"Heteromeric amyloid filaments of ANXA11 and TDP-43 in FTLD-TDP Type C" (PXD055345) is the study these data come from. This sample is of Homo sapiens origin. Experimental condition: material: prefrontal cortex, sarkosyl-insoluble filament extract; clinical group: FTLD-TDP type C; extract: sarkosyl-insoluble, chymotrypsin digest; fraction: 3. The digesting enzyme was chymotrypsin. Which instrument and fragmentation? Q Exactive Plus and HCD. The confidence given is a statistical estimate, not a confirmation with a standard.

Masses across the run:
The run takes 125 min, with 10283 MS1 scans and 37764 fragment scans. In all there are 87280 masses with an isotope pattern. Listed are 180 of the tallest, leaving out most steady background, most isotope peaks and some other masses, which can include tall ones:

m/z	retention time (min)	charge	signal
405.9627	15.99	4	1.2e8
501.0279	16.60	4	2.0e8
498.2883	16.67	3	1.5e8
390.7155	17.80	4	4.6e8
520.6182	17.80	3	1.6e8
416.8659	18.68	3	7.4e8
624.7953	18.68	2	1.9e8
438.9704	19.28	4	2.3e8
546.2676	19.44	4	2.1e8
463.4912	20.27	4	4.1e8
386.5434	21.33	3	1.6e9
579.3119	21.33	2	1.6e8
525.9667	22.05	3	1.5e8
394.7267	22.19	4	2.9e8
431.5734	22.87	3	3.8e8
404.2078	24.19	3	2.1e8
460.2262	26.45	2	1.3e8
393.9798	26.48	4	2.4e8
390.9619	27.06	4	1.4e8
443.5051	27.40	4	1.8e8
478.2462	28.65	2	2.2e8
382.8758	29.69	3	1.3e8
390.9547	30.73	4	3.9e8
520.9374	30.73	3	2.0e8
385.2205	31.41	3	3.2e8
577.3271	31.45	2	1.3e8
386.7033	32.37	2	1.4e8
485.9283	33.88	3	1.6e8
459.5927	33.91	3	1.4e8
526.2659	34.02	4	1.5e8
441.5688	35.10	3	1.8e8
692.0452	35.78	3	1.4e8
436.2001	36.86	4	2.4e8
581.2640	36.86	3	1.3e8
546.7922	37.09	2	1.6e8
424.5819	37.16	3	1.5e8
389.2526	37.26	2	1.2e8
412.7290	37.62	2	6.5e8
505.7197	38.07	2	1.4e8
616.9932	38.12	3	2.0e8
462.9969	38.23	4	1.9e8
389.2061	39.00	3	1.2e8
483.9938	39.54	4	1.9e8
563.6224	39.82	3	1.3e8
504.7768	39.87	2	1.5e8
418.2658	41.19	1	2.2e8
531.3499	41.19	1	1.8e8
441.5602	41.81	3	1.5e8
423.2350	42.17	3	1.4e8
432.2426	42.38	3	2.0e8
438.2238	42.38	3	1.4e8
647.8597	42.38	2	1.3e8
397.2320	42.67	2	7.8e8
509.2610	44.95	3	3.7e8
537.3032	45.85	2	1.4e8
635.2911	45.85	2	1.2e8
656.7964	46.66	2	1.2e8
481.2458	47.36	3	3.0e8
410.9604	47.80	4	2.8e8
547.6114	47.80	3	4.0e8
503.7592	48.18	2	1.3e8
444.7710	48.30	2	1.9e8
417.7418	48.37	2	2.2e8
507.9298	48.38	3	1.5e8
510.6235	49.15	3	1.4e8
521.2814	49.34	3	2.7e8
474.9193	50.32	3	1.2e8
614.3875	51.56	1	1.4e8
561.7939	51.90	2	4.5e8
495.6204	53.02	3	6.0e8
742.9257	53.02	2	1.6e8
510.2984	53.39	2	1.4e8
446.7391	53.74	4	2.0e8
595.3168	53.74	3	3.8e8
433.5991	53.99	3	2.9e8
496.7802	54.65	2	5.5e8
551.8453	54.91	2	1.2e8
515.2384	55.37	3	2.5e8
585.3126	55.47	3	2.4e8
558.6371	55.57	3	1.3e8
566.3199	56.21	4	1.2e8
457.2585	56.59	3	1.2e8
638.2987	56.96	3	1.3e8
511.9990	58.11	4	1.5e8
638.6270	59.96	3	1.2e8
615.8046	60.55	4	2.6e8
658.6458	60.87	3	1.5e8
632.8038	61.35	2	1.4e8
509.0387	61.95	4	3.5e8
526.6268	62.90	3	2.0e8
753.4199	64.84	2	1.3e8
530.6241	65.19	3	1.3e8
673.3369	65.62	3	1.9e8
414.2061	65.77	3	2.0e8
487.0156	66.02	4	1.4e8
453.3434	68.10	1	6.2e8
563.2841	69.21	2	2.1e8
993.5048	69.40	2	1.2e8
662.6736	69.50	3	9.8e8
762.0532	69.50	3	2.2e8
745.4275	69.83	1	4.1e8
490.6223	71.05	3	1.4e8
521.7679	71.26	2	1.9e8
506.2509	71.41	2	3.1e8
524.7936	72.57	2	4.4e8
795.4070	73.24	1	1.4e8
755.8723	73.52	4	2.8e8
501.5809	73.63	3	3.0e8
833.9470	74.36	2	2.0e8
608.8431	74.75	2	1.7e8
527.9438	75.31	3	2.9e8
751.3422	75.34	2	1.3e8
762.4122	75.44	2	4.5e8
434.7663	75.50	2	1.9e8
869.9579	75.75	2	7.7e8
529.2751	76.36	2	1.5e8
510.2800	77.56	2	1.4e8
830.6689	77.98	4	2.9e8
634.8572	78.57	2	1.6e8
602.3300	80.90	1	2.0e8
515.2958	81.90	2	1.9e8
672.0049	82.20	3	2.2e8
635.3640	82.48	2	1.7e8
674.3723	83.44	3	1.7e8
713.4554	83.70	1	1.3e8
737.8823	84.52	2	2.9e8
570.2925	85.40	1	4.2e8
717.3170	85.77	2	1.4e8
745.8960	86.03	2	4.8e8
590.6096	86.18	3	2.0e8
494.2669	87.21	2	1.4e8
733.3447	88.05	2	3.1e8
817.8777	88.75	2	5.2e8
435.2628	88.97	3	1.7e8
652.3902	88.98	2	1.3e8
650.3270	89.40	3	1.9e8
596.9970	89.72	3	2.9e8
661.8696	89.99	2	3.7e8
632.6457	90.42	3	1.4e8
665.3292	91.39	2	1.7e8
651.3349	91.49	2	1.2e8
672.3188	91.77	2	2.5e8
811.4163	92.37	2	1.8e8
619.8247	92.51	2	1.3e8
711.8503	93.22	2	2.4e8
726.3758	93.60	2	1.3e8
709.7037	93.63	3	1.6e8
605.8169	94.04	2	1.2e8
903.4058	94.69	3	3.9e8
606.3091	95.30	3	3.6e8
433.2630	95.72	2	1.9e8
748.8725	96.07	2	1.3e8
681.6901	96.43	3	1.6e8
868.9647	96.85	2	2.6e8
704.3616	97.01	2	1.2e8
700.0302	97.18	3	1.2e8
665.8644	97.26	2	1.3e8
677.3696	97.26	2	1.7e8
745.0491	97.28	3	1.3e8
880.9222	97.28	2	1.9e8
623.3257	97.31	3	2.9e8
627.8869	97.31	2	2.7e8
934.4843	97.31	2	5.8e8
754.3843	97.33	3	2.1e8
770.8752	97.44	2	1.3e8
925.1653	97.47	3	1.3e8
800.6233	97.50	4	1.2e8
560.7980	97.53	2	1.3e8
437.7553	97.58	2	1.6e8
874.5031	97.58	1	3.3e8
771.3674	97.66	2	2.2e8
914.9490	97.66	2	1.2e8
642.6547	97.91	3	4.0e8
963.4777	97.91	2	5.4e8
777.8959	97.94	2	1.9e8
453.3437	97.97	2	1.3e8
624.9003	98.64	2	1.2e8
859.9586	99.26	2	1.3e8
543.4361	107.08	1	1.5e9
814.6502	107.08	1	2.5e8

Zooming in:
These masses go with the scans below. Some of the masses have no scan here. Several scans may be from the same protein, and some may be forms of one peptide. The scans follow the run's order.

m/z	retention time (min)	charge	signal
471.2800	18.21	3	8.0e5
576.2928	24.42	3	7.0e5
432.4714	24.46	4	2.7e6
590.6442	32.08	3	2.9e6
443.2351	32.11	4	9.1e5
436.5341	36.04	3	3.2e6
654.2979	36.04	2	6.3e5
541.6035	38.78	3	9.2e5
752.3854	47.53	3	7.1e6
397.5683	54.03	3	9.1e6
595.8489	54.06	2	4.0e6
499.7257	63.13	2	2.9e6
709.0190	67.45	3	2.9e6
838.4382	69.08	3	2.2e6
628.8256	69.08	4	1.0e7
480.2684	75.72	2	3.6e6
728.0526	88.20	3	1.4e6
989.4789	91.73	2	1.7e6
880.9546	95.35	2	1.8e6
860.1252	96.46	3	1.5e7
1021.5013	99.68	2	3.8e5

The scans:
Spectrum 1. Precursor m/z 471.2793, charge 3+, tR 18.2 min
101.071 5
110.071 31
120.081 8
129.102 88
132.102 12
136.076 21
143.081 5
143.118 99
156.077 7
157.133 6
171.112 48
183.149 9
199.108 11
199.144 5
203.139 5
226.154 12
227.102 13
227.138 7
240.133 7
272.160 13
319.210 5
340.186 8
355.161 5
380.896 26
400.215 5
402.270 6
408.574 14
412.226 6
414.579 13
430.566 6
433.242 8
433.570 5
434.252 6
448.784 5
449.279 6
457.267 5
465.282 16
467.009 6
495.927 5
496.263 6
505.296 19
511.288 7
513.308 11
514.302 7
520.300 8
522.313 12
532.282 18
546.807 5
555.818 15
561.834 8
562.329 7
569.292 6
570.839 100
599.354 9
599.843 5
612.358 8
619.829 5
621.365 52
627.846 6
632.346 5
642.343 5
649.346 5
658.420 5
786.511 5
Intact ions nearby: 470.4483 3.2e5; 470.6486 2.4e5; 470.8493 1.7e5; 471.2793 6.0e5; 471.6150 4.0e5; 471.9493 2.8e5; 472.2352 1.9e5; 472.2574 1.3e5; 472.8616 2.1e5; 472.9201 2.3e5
Interpreted peaks: immonium Q at 101.071 | y1+ at 132.102 | AA internal at 143.081 | a2+ at 143.118 | b2+ at 171.112 | TP internal at 199.108 | y2+ at 203.139 | PE internal at 227.102 | b3+ at 272.160 | PEQ internal at 355.161 | y10+++ at 380.896 | y4+ at 402.270 | y11+++ at 414.579 | y8-NH3++ at 449.279 | y9-H2O++ at 513.308 | y9++ at 522.313 | y10-H2O++ at 561.834 | y10-NH3++ at 562.329 | y10++ at 570.839 | y11-H2O++ at 612.358 | y11++ at 621.365 | y6+ at 658.420 | y7+ at 786.511
Best match: GLTPEQKQKKAAL
Match confidence: near certain, 99%

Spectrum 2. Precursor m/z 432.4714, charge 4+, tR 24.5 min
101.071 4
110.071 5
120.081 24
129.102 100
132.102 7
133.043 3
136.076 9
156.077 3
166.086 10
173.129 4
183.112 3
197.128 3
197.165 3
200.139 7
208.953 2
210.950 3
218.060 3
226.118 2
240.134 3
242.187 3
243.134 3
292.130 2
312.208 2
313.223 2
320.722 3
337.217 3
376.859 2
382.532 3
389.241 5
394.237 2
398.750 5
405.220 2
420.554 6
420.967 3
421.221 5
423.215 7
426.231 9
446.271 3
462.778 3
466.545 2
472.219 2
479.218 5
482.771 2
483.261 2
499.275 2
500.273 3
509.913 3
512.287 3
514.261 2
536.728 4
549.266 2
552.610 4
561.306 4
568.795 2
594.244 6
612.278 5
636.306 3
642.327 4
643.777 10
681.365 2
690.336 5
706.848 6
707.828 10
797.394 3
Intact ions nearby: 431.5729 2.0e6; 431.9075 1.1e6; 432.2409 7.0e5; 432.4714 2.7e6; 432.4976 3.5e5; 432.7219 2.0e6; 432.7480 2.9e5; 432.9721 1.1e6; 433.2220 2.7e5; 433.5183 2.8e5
Interpreted peaks: immonium F at 120.081 | immonium C(cam) at 133.043 | y1+ at 166.086 | b2-NH3+ at 183.112 | b2+ at 200.139 | b3+ at 313.223 | y12+++ at 472.219 | y8++ at 479.218 | y13+++ at 509.913 | y9++ at 536.728 | y14+++ at 552.610 | y10++ at 594.244 | y5+ at 612.278 | y11++ at 643.777 | y12++ at 707.828 | y7+ at 797.394
Best match: AKIKVDDC(cam)GKTKGC(cam)F
Match confidence: near certain, 99%

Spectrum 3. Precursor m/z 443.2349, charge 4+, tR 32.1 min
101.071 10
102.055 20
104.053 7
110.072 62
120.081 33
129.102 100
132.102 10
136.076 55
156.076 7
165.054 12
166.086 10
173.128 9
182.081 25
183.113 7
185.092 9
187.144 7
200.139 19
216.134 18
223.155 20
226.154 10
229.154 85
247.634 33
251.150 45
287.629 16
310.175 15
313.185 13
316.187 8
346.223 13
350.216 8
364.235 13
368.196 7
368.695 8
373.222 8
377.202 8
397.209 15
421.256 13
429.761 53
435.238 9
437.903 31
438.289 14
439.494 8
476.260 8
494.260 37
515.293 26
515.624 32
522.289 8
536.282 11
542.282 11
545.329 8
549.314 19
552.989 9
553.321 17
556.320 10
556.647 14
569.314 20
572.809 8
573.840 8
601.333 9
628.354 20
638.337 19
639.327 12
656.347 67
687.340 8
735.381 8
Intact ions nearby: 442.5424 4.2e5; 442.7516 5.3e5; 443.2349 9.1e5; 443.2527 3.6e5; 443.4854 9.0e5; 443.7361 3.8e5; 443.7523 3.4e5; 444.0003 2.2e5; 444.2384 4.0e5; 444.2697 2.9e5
Interpreted peaks: immonium Q at 101.071 | immonium E at 102.055 | immonium H at 110.072 | immonium Y at 136.076 | y1+ at 182.081 | a2+ at 223.155 | y4++ at 247.634 | b2+ at 251.150 | y2+ at 310.175 | PSK internal at 313.185 | b3-H2O+ at 346.223 | b3+ at 364.235 | b7++ at 368.196 | y3+ at 397.209 | b4+ at 421.256 | y4+ at 494.260 | b10-H2O++ at 522.289 | b5+ at 549.314 | b11-H2O++ at 572.809 | b7+ at 735.381
Best match: HLLGQEGPKTTNPSKY
Match confidence: near certain, 99%

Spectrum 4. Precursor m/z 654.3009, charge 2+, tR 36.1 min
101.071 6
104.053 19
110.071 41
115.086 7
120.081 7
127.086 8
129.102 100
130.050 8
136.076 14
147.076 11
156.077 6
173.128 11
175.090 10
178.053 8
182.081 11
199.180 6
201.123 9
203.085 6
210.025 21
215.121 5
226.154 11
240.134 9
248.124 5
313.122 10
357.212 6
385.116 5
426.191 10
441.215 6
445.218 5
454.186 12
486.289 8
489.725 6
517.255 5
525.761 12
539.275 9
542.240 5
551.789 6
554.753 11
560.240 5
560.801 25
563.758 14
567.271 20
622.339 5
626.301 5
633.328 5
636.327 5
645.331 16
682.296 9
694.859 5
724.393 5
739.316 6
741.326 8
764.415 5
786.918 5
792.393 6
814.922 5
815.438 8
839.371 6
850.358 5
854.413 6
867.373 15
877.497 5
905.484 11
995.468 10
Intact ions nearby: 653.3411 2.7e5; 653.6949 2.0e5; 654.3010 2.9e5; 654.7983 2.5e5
Interpreted peaks: immonium Q at 101.071 | immonium M at 104.053 | immonium H at 110.071 | immonium Y at 136.076 | a2+ at 175.090 | y1+ at 182.081 | b2+ at 203.085 | y2+ at 313.122 | a4+ at 426.191 | y3+ at 441.215 | b4+ at 454.186 | b9-NH3++ at 489.725 | a5+ at 539.275 | b10-H2O++ at 554.753 | b10++ at 563.758 | b5+ at 567.271 | y5+ at 626.301 | b6+ at 682.296 | b7+ at 739.316 | y6+ at 741.326 | b8-NH3+ at 850.358 | y7+ at 854.413 | b8+ at 867.373 | b9+ at 995.468
Best match: AMNHLN(deam)GQKMY
Match confidence: very likely, 90%

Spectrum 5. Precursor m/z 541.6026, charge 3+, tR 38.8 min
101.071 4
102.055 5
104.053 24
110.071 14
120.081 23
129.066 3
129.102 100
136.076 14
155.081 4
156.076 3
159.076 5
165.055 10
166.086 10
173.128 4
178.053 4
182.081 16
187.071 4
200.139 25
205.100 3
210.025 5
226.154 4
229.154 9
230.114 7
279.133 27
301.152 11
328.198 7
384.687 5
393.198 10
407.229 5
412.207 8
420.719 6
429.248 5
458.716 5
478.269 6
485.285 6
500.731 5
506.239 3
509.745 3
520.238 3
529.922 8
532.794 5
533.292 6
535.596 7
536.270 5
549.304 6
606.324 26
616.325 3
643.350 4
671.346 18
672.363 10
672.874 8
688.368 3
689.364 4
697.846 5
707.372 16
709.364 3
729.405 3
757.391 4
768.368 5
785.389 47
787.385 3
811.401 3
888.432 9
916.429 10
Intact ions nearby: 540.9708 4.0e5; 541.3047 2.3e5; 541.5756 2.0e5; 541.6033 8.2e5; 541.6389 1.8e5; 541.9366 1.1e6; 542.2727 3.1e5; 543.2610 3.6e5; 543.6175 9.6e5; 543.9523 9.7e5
Interpreted peaks: AG-CO internal at 101.071 | immonium E at 102.055 | immonium M at 104.053 | AG internal at 129.066 | immonium Y at 136.076 | TG internal at 159.076 | y1+ at 182.081 | GE internal at 187.071 | AK internal at 200.139 | KP internal at 226.154 | TGA internal at 230.114 | y2+ at 279.133 | TGAA internal at 301.152 | GAAK internal at 328.198 | b8-NH3++ at 384.687 | b8++ at 393.198 | y3+ at 407.229 | b9++ at 458.716 | y4+ at 478.269 | b5+ at 485.285 | b10-NH3++ at 500.731 | parent-H2O+++ at 535.596 | y5+ at 549.304 | y6+ at 606.324 | a7+ at 643.350 | b7+ at 671.346 | y7-H2O+ at 689.364 | y7+ at 707.372 | a8+ at 757.391 | b8-NH3+ at 768.368 | b8+ at 785.389 | a9+ at 888.432 | b9+ at 916.429
Best match: SGRLAGENMTGAAKPY
Match confidence: near certain, 99%

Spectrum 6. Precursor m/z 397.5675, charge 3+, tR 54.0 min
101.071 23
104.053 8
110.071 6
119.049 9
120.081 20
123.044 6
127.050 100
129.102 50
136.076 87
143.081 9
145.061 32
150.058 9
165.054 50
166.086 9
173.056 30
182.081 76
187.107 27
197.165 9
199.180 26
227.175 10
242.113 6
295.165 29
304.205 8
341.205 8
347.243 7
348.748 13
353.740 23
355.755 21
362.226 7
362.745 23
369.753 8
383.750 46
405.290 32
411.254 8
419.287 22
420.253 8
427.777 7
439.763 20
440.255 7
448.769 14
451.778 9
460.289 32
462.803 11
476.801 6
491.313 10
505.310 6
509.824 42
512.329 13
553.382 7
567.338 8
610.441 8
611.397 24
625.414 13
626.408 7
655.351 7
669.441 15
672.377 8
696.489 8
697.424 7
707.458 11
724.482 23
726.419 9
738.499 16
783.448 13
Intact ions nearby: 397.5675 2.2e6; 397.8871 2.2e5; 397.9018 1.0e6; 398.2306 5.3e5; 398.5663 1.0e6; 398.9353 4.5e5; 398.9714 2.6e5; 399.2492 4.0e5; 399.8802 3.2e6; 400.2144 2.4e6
Interpreted peaks: immonium Q at 101.071 | immonium Y at 136.076 | a2+ at 145.061 | b2+ at 173.056 | y1+ at 182.081 | y2+ at 295.165 | b8-H2O++ at 439.763 | b8-NH3++ at 440.255 | b8++ at 448.769 | y7-NH3++ at 451.778 | y7++ at 460.289 | b9++ at 505.310 | y8++ at 509.824 | QRVK internal at 512.329 | y9++ at 567.338 | b6+ at 655.351 | b7+ at 783.448
Best match: GDVQRVKILY
Match confidence: near certain, 99%

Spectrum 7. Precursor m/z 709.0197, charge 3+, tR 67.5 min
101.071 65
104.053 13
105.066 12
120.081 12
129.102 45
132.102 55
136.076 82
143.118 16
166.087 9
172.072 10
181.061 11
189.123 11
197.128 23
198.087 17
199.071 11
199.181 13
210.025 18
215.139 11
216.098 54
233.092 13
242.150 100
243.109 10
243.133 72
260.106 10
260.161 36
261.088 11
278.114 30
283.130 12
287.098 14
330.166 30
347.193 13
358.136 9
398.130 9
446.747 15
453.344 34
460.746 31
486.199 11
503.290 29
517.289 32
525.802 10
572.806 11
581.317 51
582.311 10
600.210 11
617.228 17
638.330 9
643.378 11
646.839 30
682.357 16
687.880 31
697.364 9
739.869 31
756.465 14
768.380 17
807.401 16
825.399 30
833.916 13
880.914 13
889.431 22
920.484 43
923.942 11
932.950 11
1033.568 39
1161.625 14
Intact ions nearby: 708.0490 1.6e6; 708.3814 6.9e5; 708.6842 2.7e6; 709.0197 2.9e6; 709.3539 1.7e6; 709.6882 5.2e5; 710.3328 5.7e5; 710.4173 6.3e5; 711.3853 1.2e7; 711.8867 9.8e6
Interpreted peaks: immonium Q at 101.071 | immonium M at 104.053 | y1+ at 132.102 | immonium Y at 136.076 | GN internal at 172.072 | QS-H2O internal at 198.087 | QS internal at 216.098 | y2-H2O+ at 242.150 | NQ internal at 243.109 | y2-NH3+ at 243.133 | b2-H2O+ at 260.106 | y2+ at 260.161 | b2-NH3+ at 261.088 | b2+ at 278.114 | DGN internal at 287.098 | y3-NH3+ at 330.166 | y3+ at 347.193 | ADGN internal at 358.136 | b8++ at 460.746 | b9++ at 517.289 | b10-NH3++ at 572.806 | b10++ at 581.317 | b11-NH3++ at 638.330 | b11++ at 646.839 | b12++ at 682.357 | b13++ at 739.869 | b14++ at 768.380 | b7+ at 807.401 | b15++ at 825.399 | b16-NH3++ at 880.914 | b16++ at 889.431 | b8+ at 920.484 | b17-H2O++ at 923.942 | b17++ at 932.950 | b9+ at 1033.568 | b10+ at 1161.625
Best match: YNKKDSALIQMADGNQSQL selected as M+1
Match confidence: near certain, 99%

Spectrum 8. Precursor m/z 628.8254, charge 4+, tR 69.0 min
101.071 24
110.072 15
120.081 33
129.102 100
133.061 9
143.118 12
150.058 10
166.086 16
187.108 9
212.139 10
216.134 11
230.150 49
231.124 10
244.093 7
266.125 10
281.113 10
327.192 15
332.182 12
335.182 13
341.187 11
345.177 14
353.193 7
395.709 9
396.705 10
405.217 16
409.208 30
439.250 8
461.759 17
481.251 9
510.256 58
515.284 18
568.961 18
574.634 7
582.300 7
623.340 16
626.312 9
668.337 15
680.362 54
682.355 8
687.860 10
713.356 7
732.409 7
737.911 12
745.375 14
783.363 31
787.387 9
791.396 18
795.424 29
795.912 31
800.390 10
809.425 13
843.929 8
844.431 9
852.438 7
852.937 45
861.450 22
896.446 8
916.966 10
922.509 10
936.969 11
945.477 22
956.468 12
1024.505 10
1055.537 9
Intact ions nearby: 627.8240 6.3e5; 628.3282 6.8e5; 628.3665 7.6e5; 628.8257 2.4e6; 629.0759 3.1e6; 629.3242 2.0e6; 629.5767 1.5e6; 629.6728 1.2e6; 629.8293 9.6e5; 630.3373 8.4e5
Interpreted peaks: immonium Q at 101.071 | immonium H at 110.072 | immonium F at 120.081 | y1+ at 166.086 | TK-H2O internal at 212.139 | b2+ at 216.134 | TK internal at 230.150 | DQ internal at 244.093 | HQ internal at 266.125 | y2+ at 281.113 | b6-H2O++ at 332.182 | b3-H2O+ at 335.182 | b6++ at 341.187 | TKD internal at 345.177 | b3+ at 353.193 | y7-H2O++ at 395.709 | b7-NH3++ at 396.705 | b7++ at 405.217 | y3+ at 409.208 | b8++ at 461.759 | b4+ at 481.251 | y4+ at 510.256 | b15+++ at 568.961 | b5+ at 582.300 | y5+ at 623.340 | PREGLD internal at 668.337 | y6+ at 680.362 | b13++ at 737.911 | y7-NH3+ at 791.396 | b14++ at 795.424 | b7+ at 809.425 | b15-H2O++ at 843.929 | b15-NH3++ at 844.431 | y15++ at 852.438 | b15++ at 852.937 | b16++ at 916.966 | b8+ at 922.509 | b17-NH3++ at 936.969 | b17++ at 945.477
Best match: SKHQTVQLPREGLDDQGLTKDF
Match confidence: near certain, 99%

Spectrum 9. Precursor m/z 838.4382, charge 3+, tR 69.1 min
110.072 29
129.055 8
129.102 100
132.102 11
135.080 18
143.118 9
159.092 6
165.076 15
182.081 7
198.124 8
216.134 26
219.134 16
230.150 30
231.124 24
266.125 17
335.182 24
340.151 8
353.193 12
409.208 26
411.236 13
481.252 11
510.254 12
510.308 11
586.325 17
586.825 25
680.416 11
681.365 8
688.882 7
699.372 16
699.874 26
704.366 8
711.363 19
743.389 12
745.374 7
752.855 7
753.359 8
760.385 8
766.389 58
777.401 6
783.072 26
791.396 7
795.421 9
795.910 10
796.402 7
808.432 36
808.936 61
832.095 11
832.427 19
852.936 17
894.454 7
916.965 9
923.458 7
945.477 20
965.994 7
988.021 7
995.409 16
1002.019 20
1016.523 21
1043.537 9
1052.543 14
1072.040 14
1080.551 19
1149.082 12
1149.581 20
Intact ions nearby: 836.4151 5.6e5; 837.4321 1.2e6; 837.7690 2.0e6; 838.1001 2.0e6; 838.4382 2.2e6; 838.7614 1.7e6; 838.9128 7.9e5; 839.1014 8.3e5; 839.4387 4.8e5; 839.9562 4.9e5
Interpreted peaks: immonium H at 110.072 | b2-H2O+ at 198.124 | b2+ at 216.134 | b3-H2O+ at 335.182 | b3+ at 353.193 | y3+ at 409.208 | b4+ at 481.252 | y4+ at 510.254 | b6+ at 681.365 | y20+++ at 766.389 | y7-NH3+ at 791.396 | b14++ at 795.421 | parent-H2O+++ at 832.095 | parent-NH3+++ at 832.427 | b15++ at 852.936 | b16++ at 916.965 | b17++ at 945.477 | y17++ at 965.994 | b18++ at 1002.019 | y18++ at 1016.523 | b19-H2O++ at 1043.537 | b19++ at 1052.543 | y19-NH3++ at 1072.040 | y19++ at 1080.551 | y20++ at 1149.082 | y20++ isotope at 1149.581
Best match: SKHQTVQLPREGLDDQGLTKDF selected as M+1
Match confidence: very likely, 90%

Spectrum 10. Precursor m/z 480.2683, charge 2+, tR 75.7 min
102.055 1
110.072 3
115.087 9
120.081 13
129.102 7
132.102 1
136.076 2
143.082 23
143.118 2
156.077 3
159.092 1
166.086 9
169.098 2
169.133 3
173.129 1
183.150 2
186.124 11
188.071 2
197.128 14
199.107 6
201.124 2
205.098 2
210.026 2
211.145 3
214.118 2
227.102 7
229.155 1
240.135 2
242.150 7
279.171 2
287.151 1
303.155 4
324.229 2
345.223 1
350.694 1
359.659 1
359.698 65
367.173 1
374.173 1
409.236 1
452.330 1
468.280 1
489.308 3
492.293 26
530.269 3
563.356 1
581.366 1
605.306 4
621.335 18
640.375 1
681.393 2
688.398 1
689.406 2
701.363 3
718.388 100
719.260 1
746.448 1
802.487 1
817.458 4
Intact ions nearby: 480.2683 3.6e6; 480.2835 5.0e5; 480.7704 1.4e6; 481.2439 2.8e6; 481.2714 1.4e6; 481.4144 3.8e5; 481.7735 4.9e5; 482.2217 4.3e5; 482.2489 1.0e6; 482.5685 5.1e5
Interpreted peaks: immonium E at 102.055 | a2+ at 115.087 | immonium F at 120.081 | y1+ at 132.102 | b2+ at 143.082 | VP-CO internal at 169.133 | VP internal at 197.128 | PE-CO internal at 199.107 | PE internal at 227.102 | b3+ at 242.150 | y3+ at 345.223 | y6-H2O++ at 350.694 | y6++ at 359.698 | PEF internal at 374.173 | y7++ at 409.236 | y4+ at 492.293 | PEFR internal at 530.269 | y5+ at 621.335 | y6-NH3+ at 701.363 | y6+ at 718.388 | y7+ at 817.458
Best match: AAVPEFRGL
Match confidence: near certain, 99%

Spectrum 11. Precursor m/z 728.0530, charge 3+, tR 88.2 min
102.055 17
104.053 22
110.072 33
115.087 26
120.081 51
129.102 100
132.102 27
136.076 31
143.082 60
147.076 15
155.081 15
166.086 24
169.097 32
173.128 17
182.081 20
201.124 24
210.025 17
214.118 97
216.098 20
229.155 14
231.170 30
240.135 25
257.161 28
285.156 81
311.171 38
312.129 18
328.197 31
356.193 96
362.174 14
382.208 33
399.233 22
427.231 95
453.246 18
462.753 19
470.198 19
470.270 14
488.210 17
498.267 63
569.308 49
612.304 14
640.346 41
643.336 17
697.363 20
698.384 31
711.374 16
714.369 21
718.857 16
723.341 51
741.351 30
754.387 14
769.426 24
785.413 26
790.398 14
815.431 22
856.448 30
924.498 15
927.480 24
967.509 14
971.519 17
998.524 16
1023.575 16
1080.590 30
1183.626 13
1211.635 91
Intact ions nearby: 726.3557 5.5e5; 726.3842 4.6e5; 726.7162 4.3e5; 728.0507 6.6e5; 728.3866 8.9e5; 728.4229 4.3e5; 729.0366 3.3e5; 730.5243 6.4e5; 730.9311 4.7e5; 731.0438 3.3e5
Interpreted peaks: immonium M at 104.053 | a2+ at 115.087 | y1+ at 132.102 | b2+ at 143.082 | PG internal at 155.081 | TV-CO internal at 173.128 | TV internal at 201.124 | b3+ at 214.118 | NT internal at 216.098 | y2+ at 231.170 | a4+ at 257.161 | b4+ at 285.156 | a5+ at 328.197 | b5+ at 356.193 | a6+ at 399.233 | b6+ at 427.231 | b12++ at 462.753 | a7+ at 470.270 | b7+ at 498.267 | b8+ at 569.308 | b9+ at 640.346 | b10+ at 711.374 | y10-H2O+ at 856.448 | b12+ at 924.498 | y11+ at 971.519 | b13+ at 1023.575 | b14+ at 1080.590 | b15+ at 1211.635
Best match: AAAAAAAAAAGRVGMPGVSAGGNTVL
Match confidence: near certain, 99%

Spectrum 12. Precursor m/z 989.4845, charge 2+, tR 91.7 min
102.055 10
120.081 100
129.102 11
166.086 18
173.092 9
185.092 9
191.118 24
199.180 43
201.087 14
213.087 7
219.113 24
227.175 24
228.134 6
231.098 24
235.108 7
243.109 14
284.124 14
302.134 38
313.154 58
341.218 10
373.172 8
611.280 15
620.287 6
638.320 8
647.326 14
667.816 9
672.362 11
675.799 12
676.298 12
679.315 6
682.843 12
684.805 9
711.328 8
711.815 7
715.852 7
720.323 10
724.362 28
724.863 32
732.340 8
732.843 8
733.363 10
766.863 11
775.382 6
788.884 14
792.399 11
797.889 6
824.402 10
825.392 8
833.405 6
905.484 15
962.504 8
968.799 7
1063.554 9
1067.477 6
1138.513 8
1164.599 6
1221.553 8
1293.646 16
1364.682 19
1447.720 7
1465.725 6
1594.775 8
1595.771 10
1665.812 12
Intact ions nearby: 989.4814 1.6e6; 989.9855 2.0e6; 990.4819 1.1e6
Interpreted peaks: immonium E at 102.055 | immonium F at 120.081 | y1+ at 166.086 | AT internal at 173.092 | AF-CO internal at 191.118 | a2+ at 199.180 | EA internal at 201.087 | TE-H2O internal at 213.087 | AF internal at 219.113 | b2+ at 227.175 | IN internal at 228.134 | TE internal at 231.098 | NQ internal at 243.109 | TEA-H2O internal at 284.124 | TEA internal at 302.134 | y2+ at 313.154 | b3+ at 341.218 | ATEA internal at 373.172 | b6-NH3+ at 638.320 | b12++ at 647.326 | b13++ at 682.843 | b14-H2O++ at 724.362 | b14-H2O++ isotope at 724.863 | b14++ at 733.363 | b15-H2O++ at 788.884 | b7+ at 792.399 | b15++ at 797.889 | b16-H2O++ at 824.402 | b16++ at 833.405 | b8+ at 905.484 | b9+ at 962.504 | b10+ at 1063.554 | b11+ at 1164.599 | b12+ at 1293.646 | b13+ at 1364.682 | b14-H2O+ at 1447.720 | b14+ at 1465.725 | b15+ at 1594.775 | b15+ isotope at 1595.771 | b16+ at 1665.812
Best match: LINQGEHLGTTEATEAFF
Match confidence: near certain, 99%

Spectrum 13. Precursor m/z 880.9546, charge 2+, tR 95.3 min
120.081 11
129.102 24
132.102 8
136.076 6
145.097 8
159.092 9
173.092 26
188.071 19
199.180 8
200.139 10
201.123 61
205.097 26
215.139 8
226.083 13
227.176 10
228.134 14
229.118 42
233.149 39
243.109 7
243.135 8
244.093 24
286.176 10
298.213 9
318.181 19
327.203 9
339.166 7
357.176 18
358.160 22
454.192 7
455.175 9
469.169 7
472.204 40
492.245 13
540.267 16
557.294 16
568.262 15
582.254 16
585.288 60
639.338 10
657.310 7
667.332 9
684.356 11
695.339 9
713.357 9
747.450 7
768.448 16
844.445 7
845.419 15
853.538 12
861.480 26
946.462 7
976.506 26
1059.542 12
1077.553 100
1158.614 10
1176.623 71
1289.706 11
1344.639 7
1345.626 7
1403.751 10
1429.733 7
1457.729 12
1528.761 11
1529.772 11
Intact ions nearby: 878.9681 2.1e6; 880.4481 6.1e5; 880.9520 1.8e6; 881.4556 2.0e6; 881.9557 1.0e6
Interpreted peaks: y1+ at 132.102 | AT-CO internal at 145.097 | AT internal at 173.092 | NL-CO internal at 200.139 | a2+ at 201.123 | y2-H2O+ at 215.139 | EN-H2O internal at 226.083 | NL internal at 228.134 | b2+ at 229.118 | y2+ at 233.149 | LE internal at 243.135 | EN internal at 244.093 | y3-H2O+ at 286.176 | NLV internal at 327.203 | LEN-H2O internal at 339.166 | LEN internal at 357.176 | b3+ at 358.160 | b4-H2O+ at 454.192 | b4-NH3+ at 455.175 | b4+ at 472.204 | a5+ at 557.294 | b5-NH3+ at 568.262 | b5+ at 585.288 | b6-NH3+ at 667.332 | b6+ at 684.356 | y8-NH3+ at 844.445 | y8+ at 861.480 | y9+ at 976.506 | y10-H2O+ at 1059.542 | y10+ at 1077.553 | y11-H2O+ at 1158.614 | y11+ at 1176.623 | y12+ at 1289.706 | b12+ at 1344.639 | y13+ at 1403.751 | a13+ at 1429.733 | b13+ at 1457.729 | b14+ at 1528.761 | b14+ isotope at 1529.772
Best match: DLENLVTDSNRSIATL
Match confidence: near certain, 99%

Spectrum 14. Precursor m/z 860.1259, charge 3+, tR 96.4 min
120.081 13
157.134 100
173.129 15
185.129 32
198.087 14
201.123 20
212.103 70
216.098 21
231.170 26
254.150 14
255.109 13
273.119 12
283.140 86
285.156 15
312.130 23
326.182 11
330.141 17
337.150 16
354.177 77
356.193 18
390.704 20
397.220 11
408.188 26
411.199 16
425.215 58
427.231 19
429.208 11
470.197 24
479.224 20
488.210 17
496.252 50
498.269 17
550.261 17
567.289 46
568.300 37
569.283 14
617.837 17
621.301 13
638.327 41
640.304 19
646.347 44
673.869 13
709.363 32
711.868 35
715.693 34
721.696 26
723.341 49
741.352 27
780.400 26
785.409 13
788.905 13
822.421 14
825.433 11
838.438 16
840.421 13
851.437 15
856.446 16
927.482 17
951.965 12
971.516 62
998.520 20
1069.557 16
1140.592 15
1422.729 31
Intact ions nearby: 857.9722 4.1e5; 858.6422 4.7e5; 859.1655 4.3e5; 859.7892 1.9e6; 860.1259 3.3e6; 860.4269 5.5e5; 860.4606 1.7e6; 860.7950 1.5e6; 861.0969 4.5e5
Interpreted peaks: a2+ at 157.134 | b2+ at 185.129 | y2+ at 231.170 | y10-H2O+ at 856.446 | y11+ at 971.516
Best match: AIPNAAAAAAAAAAGRVGMPGVSAGGNTVL selected as M+1
Match confidence: toss-up, 60%

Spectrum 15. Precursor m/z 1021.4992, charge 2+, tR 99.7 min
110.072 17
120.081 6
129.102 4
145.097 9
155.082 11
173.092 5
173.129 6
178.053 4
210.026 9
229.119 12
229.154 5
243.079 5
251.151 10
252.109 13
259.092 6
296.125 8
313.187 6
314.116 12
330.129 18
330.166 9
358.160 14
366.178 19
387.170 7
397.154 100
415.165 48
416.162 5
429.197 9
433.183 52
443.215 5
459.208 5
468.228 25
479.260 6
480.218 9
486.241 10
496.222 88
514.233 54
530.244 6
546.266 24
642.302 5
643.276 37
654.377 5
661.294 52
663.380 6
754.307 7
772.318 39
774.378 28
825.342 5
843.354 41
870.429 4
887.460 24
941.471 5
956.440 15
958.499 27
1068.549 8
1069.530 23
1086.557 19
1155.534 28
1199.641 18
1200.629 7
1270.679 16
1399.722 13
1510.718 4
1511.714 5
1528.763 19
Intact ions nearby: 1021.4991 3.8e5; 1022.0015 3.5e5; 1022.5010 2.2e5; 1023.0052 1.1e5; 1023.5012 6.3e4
Interpreted peaks: immonium H at 110.072 | AT-CO internal at 145.097 | AT-H2O internal at 155.082 | AT internal at 173.092 | VE internal at 229.119 | b2+ at 243.079 | LH internal at 251.151 | HN internal at 252.109 | EE internal at 259.092 | y2+ at 296.125 | AIQ internal at 313.187 | b3+ at 314.116 | EEA internal at 330.129 | TVE internal at 330.166 | VEE internal at 358.160 | DLH internal at 366.178 | a4+ at 387.170 | b4-H2O+ at 397.154 | b4+ at 415.165 | VEEA internal at 429.197 | y3+ at 433.183 | EEAI internal at 443.215 | TVEE internal at 459.208 | IDLH internal at 479.260 | DLHN internal at 480.218 | a5+ at 486.241 | b5-H2O+ at 496.222 | b5+ at 514.233 | y4+ at 546.266 | b6+ at 643.276 | y5+ at 661.294 | b7-H2O+ at 754.307 | b7+ at 772.318 | y6+ at 774.378 | b8-H2O+ at 825.342 | b8+ at 843.354 | y7-NH3+ at 870.429 | y7+ at 887.460 | y8-NH3+ at 941.471 | b9+ at 956.440 | y8+ at 958.499 | y9-H2O+ at 1068.549 | y9-NH3+ at 1069.530 | y9+ at 1086.557 | b11+ at 1155.534 | y10+ at 1199.641 | y11+ at 1270.679 | y12+ at 1399.722 | y13+ at 1528.763
Best match: (pyro)-QMATVEEAIQALIDLHNY
Match confidence: near certain, 99%

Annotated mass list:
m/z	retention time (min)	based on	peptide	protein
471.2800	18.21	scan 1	GLTPEQKQKKAAL	AIFM1
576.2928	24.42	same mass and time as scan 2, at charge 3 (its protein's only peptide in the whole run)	AKIKVDDC(cam)GKTKGC(cam)F	FRRS1L (rests on one peptide)
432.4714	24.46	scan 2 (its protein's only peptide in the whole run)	AKIKVDDC(cam)GKTKGC(cam)F	FRRS1L (rests on one peptide)
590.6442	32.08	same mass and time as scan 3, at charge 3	HLLGQEGPKTTNPSKY	COPG1
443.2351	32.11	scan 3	HLLGQEGPKTTNPSKY	COPG1
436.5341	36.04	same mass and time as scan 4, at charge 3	AMNHLN(deam)GQKMY	PTBP2
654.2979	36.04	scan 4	AMNHLN(deam)GQKMY	PTBP2
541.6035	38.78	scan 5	SGRLAGENMTGAAKPY	AIFM1
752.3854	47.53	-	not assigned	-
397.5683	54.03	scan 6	GDVQRVKILY	PTBP2
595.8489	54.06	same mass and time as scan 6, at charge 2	GDVQRVKILY	PTBP2
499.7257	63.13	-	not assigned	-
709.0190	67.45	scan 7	YNKKDSALIQMADGNQSQL selected as M+1	PTBP2
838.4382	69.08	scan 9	SKHQTVQLPREGLDDQGLTKDF selected as M+1	PTBP2
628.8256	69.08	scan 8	SKHQTVQLPREGLDDQGLTKDF	PTBP2
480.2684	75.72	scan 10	AAVPEFRGL	COPG1
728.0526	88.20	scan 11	AAAAAAAAAAGRVGMPGVSAGGNTVL	PTBP2
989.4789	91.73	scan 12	LINQGEHLGTTEATEAFF	COPG1
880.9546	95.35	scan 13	DLENLVTDSNRSIATL	COPG1
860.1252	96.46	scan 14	AIPNAAAAAAAAAAGRVGMPGVSAGGNTVL selected as M+1 (uncertain)	PTBP2, if the peptide is right
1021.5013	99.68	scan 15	(pyro)-QMATVEEAIQALIDLHNY	PTBP2

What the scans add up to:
- Scans 1 and 5: 2 peptides of Apoptosis-inducing factor 1, mitochondrial (AIFM1, O95831). These scans cover residues 103-115 and 461-476 of its 613 residues.
- Scans 3, 10, 12 and 13: 4 peptides of Coatomer subunit gamma-1 (COPG1, Q9Y678). These scans cover residues 54-71, 328-343, 457-472 and 618-626 of its 874 residues.
- Scans 4, 6, 7, 8, 9, 11 and 15: 6 peptides of Polypyrimidine tract-binding protein 2 (PTBP2, Q9UKA9). These scans cover residues 315-340, 363-401, 410-431 and 497-514 of its 531 residues. Scan 14 may belong here too.